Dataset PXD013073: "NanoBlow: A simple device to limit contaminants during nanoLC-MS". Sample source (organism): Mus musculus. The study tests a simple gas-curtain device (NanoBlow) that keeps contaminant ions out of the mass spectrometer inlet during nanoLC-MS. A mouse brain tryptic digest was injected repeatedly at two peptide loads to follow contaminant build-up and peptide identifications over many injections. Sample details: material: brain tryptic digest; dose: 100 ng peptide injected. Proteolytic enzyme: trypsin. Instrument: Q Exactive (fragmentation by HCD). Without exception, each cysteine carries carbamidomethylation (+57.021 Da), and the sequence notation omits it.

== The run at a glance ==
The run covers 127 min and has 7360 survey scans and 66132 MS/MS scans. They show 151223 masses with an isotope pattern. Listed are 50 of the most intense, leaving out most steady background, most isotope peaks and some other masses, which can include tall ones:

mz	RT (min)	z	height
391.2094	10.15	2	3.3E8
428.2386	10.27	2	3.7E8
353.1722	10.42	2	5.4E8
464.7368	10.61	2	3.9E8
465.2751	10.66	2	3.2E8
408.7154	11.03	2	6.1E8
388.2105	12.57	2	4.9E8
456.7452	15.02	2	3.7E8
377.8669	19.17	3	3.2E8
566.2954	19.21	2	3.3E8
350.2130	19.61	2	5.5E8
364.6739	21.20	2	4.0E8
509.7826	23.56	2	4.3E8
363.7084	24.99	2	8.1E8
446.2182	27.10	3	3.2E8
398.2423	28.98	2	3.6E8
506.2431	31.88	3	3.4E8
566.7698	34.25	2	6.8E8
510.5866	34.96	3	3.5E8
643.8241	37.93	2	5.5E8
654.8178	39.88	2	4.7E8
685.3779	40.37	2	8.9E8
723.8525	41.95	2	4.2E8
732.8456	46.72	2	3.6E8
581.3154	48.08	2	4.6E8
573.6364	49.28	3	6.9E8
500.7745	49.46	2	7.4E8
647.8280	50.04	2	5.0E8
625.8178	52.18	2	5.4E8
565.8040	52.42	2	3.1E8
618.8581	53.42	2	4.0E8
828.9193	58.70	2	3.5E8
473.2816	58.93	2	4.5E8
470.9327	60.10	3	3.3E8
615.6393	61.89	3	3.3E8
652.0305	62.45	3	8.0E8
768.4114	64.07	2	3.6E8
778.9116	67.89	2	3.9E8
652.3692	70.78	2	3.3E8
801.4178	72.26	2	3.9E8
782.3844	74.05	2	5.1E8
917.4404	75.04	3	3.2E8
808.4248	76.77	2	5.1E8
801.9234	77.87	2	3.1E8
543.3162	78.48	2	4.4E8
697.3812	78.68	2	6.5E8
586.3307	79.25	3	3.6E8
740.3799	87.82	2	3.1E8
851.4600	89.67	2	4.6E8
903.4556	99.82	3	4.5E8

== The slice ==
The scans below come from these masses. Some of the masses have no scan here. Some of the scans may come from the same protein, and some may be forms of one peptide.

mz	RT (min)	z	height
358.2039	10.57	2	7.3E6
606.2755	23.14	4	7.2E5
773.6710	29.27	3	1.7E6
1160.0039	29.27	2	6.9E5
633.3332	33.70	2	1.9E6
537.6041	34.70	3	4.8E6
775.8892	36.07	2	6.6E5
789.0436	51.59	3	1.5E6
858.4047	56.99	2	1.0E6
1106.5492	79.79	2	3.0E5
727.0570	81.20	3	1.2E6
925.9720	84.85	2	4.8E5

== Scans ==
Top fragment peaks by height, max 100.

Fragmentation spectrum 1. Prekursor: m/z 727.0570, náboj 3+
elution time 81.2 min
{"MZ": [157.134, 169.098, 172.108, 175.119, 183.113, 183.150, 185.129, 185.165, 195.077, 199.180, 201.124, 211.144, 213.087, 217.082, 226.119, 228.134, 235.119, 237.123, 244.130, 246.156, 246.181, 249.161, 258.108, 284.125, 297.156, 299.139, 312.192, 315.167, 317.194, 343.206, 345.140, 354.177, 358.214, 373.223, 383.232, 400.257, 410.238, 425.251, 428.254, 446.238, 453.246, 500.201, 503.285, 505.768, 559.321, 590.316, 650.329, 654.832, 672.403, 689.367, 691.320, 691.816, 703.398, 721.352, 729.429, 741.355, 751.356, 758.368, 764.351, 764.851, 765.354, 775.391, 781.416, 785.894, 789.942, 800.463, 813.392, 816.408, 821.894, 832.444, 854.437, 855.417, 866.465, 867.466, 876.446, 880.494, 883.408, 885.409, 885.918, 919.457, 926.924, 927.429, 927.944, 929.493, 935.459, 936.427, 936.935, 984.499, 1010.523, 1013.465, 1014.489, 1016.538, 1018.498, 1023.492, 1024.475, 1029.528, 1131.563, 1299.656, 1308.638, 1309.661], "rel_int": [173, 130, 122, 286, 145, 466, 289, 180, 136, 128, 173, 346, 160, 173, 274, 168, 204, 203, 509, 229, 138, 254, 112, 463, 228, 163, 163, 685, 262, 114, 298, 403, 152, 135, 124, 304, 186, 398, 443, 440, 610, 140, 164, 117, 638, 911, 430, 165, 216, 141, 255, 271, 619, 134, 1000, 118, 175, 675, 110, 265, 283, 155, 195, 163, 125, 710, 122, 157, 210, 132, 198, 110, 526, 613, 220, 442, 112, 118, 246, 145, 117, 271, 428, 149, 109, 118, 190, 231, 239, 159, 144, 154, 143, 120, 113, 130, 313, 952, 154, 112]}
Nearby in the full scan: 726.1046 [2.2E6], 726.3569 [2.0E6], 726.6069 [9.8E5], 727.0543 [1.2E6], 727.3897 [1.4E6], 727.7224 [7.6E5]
Likeliest peptide: SGVALPGAAGVPADSEAGLLEAAR - confident
From: Inactive phospholipase C-like protein 1 (Plcl1, Q3USB7)
Peak labels: 729.429 y7; 1299.656 y13; 800.463 y8; 315.167 b4; 559.321 y5; 453.246 internal PGAAGV; 244.130 b3; 284.125 internal PAD; 428.254 b5; 880.494 b11; 446.238 y4; 650.329 y13^2; 354.177 internal PGAAG; 1131.563 y11; 400.257 a5; 345.140 internal SEAG; 175.119 y1; 226.119 b3-H2O; 317.194 y3; 246.156 y2; 297.156 b4-H2O; 876.446 y19^2; 672.403 y6; 781.416 b10; 410.238 b5-H2O; 228.134 internal GVA; 1016.538 y10; 929.493 y9; 500.201 internal PADSE; 258.108 internal EAG

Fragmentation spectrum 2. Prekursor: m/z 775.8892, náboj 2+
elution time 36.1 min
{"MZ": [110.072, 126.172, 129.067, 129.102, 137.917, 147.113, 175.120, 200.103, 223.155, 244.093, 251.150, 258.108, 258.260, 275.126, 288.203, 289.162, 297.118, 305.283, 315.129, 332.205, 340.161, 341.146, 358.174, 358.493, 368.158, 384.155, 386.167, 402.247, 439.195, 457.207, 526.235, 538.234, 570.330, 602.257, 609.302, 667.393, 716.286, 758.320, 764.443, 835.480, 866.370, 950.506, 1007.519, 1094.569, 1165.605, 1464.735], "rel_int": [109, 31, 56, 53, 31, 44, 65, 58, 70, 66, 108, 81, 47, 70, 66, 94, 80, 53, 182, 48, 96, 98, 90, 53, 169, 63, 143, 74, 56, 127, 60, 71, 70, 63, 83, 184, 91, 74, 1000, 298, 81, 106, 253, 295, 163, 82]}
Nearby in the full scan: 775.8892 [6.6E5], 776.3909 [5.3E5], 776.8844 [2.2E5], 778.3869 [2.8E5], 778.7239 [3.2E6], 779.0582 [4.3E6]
Likeliest peptide: AGADAASGDAPPPALGGR - confident
From: Inactive phospholipase C-like protein 1 (Plcl1, Q3USB7)
Peak labels: 764.443 y8; 835.480 y9; 1094.569 y12; 1007.519 y11; 667.393 y7; 315.129 b4; 368.158 b5-H2O; 1165.605 y13; 386.167 b5; 457.207 b6; 950.506 y10; 341.146 internal GDAP; 289.162 y3; 716.286 b9; 358.174 a5; 866.370 b11-H2O; 258.108 internal ADA; 297.118 b4-H2O; 402.247 y4; 570.330 y6; 244.093 internal GAD; 175.120 y1; 526.235 b7-H2O; 200.103 b3; 439.195 b6-H2O; 129.067 b2

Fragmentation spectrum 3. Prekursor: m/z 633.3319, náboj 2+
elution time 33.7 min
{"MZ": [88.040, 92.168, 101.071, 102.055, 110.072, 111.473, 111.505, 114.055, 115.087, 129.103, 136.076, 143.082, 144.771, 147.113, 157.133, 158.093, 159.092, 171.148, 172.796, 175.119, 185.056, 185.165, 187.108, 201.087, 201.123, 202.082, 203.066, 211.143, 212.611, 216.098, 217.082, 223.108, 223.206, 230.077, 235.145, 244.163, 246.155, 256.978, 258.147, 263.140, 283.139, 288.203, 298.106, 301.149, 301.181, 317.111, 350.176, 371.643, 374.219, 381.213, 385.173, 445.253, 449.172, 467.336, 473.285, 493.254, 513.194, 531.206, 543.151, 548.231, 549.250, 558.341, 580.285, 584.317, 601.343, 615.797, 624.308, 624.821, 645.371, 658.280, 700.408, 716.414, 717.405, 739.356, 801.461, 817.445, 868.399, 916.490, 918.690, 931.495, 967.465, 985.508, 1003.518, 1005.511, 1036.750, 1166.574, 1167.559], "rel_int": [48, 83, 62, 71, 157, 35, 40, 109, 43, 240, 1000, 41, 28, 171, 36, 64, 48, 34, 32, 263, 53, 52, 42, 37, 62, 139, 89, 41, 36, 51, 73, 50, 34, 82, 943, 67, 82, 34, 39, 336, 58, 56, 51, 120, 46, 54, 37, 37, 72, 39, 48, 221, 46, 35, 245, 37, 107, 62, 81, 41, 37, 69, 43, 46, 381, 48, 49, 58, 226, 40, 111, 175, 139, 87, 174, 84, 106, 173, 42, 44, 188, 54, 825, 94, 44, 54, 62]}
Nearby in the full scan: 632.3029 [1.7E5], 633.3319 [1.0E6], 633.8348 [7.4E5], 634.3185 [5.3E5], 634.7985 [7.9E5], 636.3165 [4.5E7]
Likeliest peptide: VYSDTVQGQLR - confident
From: Neurofascin (Nfasc, A0A087WPX3)
Peak labels: 136.076 imm Y; 235.145 a2; 1003.518 y9; 601.343 y5; 263.140 b2; 175.119 y1; 473.285 y4; 801.461 y7; 916.490 y8; 700.408 y6; 203.066 internal SD; 217.082 internal DT; 158.093 y1-NH3; 201.123 internal TV; 101.071 imm Q; 624.821 precursor-NH3^2; 288.203 y2; 985.508 y9-H2O; 1166.574 y10; 185.056 internal SD-H2O; 88.040 imm D; 584.317 y5-NH3; 548.231 b5-H2O; 493.254 y9-H2O^2; 350.176 b3

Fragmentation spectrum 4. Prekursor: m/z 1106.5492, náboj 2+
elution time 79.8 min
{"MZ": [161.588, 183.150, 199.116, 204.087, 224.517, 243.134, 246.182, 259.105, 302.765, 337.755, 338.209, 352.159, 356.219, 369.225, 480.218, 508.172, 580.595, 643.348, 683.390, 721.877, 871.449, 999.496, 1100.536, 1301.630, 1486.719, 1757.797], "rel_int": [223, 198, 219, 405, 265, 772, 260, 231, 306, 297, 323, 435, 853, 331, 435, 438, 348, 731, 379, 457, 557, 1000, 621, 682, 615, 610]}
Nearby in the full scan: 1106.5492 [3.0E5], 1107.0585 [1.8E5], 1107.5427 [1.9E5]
Likeliest peptide: EILVGDVGQTVDDP[Oxidation]YTTFVK - doubtful
From: Cofilin-1 (Cfl1, P18760), if the peptide is right
Peak labels: 356.219 b3; 243.134 b2; 1301.630 y11; 1486.719 y13; 871.449 y7; 338.209 b3-H2O; 246.182 y2

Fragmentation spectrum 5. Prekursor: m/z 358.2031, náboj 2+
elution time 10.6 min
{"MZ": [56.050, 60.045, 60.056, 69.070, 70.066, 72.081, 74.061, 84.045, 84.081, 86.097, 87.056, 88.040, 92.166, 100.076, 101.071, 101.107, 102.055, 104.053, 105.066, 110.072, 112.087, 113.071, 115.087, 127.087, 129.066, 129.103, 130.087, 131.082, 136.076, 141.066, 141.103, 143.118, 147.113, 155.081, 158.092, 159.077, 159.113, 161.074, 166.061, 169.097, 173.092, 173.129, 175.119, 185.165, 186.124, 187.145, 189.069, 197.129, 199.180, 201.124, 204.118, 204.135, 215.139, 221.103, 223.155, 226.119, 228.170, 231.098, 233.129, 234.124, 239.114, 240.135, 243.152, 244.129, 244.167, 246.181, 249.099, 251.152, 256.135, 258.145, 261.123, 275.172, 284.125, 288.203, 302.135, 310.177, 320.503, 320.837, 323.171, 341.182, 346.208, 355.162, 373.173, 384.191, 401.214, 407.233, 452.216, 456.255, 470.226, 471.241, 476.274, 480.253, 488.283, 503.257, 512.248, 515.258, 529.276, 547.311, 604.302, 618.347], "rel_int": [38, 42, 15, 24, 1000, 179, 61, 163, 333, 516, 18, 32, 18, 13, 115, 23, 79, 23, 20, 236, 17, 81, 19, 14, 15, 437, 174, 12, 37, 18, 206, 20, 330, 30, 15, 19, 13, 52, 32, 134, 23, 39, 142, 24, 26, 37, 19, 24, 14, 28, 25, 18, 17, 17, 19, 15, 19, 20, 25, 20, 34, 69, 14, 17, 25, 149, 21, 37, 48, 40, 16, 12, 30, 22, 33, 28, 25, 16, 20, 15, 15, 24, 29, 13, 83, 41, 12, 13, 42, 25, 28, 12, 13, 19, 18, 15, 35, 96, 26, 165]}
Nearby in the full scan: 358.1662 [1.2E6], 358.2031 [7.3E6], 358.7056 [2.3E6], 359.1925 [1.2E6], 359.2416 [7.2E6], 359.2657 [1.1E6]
Likeliest peptide: PAATEVK - fairly confident
Peak labels: 70.066 imm P; 129.103 y1-H2O; 84.081 imm K-NH3; 147.113 y1; 141.103 a2; 72.081 imm V; 130.087 y1-NH3; 618.347 y6; 84.045 imm E-H2O; 246.181 y2; 169.097 b2; 547.311 y5; 102.055 imm E; 240.135 b3; 74.061 imm T; 470.226 b5; 302.135 internal ATE; 284.125 internal ATE-H2O; 373.173 internal AATE; 476.274 y4; 101.107 imm K; 323.171 b4-H2O; 228.170 y2-H2O; 244.129 internal AAT; 226.119 internal AAT-H2O; 341.182 b4; 452.216 b5-H2O

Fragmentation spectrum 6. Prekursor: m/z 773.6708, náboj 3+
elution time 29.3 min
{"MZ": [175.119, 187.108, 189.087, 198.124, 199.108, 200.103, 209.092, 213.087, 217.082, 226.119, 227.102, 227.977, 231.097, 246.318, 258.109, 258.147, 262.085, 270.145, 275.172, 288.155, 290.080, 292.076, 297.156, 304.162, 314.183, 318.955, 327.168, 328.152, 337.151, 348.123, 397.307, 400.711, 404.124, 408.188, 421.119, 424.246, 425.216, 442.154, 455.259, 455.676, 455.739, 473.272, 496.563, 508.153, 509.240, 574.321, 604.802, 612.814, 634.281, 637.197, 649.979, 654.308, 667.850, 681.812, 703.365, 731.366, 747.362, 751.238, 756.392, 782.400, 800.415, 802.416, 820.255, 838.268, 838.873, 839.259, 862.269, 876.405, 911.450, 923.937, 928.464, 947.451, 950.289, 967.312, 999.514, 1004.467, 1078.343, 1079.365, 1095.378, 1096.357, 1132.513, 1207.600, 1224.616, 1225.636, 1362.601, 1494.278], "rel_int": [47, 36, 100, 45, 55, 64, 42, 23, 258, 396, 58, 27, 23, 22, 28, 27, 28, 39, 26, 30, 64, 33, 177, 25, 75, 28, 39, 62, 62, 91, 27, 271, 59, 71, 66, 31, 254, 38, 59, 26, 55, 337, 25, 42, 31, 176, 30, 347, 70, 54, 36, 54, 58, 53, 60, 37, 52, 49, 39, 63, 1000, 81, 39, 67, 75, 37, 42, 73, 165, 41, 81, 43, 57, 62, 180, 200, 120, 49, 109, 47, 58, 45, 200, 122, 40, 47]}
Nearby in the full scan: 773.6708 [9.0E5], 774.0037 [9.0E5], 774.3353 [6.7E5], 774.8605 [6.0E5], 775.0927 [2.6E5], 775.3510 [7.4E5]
Likeliest peptide: SEMCENSEQPQAQPETPTQK - confident
From: Reticulon-3 (Rtn3, Q9ES97)
Peak labels: 800.415 y7; 226.119 internal QP; 612.814 y11^2; 473.272 y4; 400.711 y7^2; 217.082 b2; 425.216 internal QPQA; 1224.616 y11; 999.514 y9; 297.156 internal PQA; 574.321 y5; 911.450 y8-NH3; 1078.343 b9-NH3; 1095.378 b9; 189.087 a2; 348.123 b3; 838.268 b7; 421.119 internal EMC; 200.103 internal QA; 290.080 internal CE; 782.400 y7-H2O; 967.312 b8; 328.152 internal PET; 703.365 y6; 404.124 internal CEN; 455.259 y4-H2O; 227.102 internal PE; 950.289 b8-NH3; 455.739 y8-H2O^2; 199.108 internal TP; 654.308 internal PETPTQ; 637.197 b5; 751.238 b6; 198.124 internal QP-CO; 1207.600 y11-NH3; 209.092 internal PE-H2O; 508.153 b4; 327.168 internal PTQ; 820.255 b7-H2O; 292.076 internal MC; 262.085 internal CE-CO; 258.109 internal EQ; 258.147 y2-NH3; 275.172 y2; 231.097 internal ET; 213.087 internal ET-H2O

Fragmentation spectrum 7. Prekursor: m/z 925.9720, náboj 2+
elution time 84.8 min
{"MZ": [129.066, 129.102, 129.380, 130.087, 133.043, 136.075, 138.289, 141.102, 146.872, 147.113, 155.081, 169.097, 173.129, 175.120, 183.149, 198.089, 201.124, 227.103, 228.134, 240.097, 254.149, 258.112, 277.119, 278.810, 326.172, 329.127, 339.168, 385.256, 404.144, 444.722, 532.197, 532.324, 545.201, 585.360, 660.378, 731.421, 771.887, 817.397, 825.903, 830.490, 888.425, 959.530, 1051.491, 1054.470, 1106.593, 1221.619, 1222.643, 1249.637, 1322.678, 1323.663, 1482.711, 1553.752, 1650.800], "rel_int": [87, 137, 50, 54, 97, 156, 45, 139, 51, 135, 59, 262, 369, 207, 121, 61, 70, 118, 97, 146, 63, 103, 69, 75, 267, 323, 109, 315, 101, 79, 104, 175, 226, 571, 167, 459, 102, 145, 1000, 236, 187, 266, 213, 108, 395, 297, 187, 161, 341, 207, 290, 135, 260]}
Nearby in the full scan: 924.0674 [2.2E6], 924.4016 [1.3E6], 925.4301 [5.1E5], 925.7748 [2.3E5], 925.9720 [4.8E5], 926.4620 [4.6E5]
Likeliest peptide: SIPACTDFEVAQFPLR - confident
From: SPARC-like protein 1 (Sparcl1, P70663)
Peak labels: 825.903 y14^2; 731.421 y6; 1106.593 y9; 173.129 a2; 1322.678 y11; 329.127 internal PAC; 385.256 y3; 1221.619 y10; 1482.711 y12; 959.530 y8; 169.097 internal PA; 1650.800 y14; 830.490 y7; 545.201 internal PACTD; 175.120 y1; 532.324 y4; 660.378 y5; 817.397 y14-NH3^2; 141.102 internal PA-CO; 1553.752 y13; 133.043 imm C(cam); 201.124 b2; 277.119 internal FE

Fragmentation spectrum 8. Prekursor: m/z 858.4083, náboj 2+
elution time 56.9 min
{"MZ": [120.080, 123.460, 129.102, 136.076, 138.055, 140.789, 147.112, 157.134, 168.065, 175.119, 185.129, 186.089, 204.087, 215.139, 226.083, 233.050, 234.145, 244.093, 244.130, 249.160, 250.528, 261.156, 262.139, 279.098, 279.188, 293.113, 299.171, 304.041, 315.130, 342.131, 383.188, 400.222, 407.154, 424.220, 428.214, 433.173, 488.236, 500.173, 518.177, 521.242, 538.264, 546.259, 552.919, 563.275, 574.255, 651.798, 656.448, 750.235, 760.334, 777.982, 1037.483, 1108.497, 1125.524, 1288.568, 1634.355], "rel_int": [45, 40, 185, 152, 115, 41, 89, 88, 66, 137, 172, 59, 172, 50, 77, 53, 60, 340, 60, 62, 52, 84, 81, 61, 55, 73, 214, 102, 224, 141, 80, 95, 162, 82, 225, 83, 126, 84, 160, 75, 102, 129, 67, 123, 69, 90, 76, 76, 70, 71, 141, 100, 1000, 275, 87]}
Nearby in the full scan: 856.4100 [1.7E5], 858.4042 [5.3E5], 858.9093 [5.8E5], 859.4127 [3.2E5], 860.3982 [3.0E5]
Likeliest peptide: IANEYPEDFVNYNK - confident
From: Inactive phospholipase C-like protein 1 (Plcl1, Q3USB7)
Peak labels: 1125.524 y9; 244.093 internal NE; 1288.568 y10; 428.214 b4; 315.130 internal ANE; 299.171 b3; 129.102 y1-H2O; 185.129 b2; 407.154 internal NEY; 136.076 imm Y; 342.131 internal PED; 538.264 y4; 1108.497 y9-NH3; 400.222 a4; 147.112 y1; 157.134 a2; 261.156 y2; 424.220 y3; 226.083 internal NE-H2O; 521.242 y4-NH3; 293.113 internal EY; 574.255 b5-NH3; 244.130 y2-NH3; 186.089 internal AN; 120.080 imm F

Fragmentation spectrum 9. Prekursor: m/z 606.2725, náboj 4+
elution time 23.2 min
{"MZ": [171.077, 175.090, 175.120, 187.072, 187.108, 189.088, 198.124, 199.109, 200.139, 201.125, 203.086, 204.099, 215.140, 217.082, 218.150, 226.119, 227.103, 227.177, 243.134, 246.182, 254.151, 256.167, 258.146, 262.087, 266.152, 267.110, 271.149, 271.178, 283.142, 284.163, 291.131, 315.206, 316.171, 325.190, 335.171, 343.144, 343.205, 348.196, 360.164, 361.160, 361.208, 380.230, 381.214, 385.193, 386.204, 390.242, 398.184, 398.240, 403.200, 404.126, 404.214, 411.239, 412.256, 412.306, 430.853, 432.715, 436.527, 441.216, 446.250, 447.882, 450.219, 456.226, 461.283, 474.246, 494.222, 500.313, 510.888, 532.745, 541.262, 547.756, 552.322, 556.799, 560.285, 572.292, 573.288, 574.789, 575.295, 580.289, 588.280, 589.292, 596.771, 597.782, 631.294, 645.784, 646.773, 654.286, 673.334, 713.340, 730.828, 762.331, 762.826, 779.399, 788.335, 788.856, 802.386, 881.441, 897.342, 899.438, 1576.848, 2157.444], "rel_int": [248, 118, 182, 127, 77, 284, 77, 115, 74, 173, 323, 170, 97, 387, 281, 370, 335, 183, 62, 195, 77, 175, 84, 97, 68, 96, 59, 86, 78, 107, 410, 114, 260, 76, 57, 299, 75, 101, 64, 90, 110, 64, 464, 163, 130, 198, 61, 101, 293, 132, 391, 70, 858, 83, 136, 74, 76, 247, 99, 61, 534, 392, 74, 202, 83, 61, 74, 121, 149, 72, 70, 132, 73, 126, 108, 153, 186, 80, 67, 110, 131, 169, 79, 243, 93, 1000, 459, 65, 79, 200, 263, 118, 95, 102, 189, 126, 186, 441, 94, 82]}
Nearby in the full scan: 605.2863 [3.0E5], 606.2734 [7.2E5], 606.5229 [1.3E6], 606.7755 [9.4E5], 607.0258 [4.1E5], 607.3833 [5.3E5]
Likeliest peptide: TDPQGKPHCVCQDPETCPPAK - fairly confident
From: SPARC-like protein 1 (Sparcl1, P70663)
Peak labels: 412.256 y4; 450.219 y8^2; 673.334 y6; 899.438 y8; 217.082 b2; 189.088 a2; 218.150 y2; 441.216 y8-H2O^2; 762.331 b13^2; 802.386 y7; 201.125 y2-NH3; 404.126 internal CQD; 572.292 y5; 881.441 y8-H2O; 315.206 y3; 494.222 internal PHCV; 283.142 internal PQG; 200.139 y2-H2O; 411.239 internal PQGK; 266.152 internal PPA

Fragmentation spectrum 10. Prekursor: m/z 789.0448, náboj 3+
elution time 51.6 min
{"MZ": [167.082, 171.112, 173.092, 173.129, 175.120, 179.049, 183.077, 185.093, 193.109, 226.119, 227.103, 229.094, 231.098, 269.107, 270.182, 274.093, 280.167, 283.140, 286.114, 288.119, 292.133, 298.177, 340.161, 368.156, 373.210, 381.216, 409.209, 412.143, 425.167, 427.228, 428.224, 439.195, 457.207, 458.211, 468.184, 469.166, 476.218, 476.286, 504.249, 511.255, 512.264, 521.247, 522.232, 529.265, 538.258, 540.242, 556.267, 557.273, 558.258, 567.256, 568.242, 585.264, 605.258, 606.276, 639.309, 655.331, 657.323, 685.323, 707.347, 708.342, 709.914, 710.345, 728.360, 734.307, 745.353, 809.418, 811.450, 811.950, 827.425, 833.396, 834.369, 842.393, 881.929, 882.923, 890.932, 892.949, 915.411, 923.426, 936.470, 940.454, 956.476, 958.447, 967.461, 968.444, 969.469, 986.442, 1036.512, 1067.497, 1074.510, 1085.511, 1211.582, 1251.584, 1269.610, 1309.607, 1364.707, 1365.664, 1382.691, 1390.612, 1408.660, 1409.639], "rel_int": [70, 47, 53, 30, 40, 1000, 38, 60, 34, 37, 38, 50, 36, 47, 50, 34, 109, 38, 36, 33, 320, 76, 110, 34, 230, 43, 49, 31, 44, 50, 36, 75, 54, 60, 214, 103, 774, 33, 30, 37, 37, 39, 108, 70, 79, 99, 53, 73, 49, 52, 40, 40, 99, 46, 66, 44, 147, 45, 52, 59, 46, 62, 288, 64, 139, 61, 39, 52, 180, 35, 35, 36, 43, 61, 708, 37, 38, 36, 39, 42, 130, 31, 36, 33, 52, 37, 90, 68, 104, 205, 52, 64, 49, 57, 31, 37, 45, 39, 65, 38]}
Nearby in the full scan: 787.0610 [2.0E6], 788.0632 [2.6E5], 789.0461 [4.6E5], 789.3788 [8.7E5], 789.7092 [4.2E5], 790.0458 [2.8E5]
Likeliest peptide: EAGGNGVPGSSQLHSELPGSMPEK - fairly confident
From: Reticulon-3 (Rtn3, Q9ES97)
Peak labels: 890.932 y17^2; 373.210 y3; 468.184 b6-H2O; 745.353 y7; 1074.510 y10; 469.166 b6-NH3; 557.273 a7; 457.207 internal PGSSQ; 173.092 a2; 1211.582 y11; 969.469 y9-H2O; 567.256 b7-H2O; 229.094 internal GGN; 881.929 y17-H2O^2; 940.454 y18^2; 585.264 b7; 568.242 b7-NH3; 183.077 b2-H2O; 842.393 y16^2; 286.114 internal GGNG; 833.396 y16-H2O^2; 412.143 b5-NH3; 504.249 y4

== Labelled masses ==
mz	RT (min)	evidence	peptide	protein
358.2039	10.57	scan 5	PAATEVK	-
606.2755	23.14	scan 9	TDPQGKPHCVCQDPETCPPAK	Sparcl1
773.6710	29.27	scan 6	SEMCENSEQPQAQPETPTQK	Rtn3
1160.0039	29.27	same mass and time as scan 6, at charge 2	SEMCENSEQPQAQPETPTQK	Rtn3
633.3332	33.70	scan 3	VYSDTVQGQLR	Nfasc
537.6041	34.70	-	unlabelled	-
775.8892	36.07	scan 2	AGADAASGDAPPPALGGR	Plcl1
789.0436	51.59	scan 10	EAGGNGVPGSSQLHSELPGSMPEK	Rtn3
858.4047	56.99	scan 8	IANEYPEDFVNYNK	Plcl1
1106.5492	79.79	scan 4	EILVGDVGQTVDDP[Oxidation]YTTFVK (only a guess)	Cfl1, if the peptide is right
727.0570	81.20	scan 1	SGVALPGAAGVPADSEAGLLEAAR	Plcl1
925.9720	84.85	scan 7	SIPACTDFEVAQFPLR	Sparcl1

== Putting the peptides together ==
- Scans 1, 2 and 8: 3 peptides of Inactive phospholipase C-like protein 1 (Plcl1, Q3USB7). These scans cover residues 25-42, 48-71 and 624-637 of its 1096 residues.
- Scans 6 and 10: 2 peptides of Reticulon-3 (Rtn3, Q9ES97). These scans cover residues 410-433 and 509-528 of its 964 residues.
- Scans 7 and 9: 2 peptides of SPARC-like protein 1 (Sparcl1, P70663). These scans cover residues 432-452 and 497-512 of its 650 residues.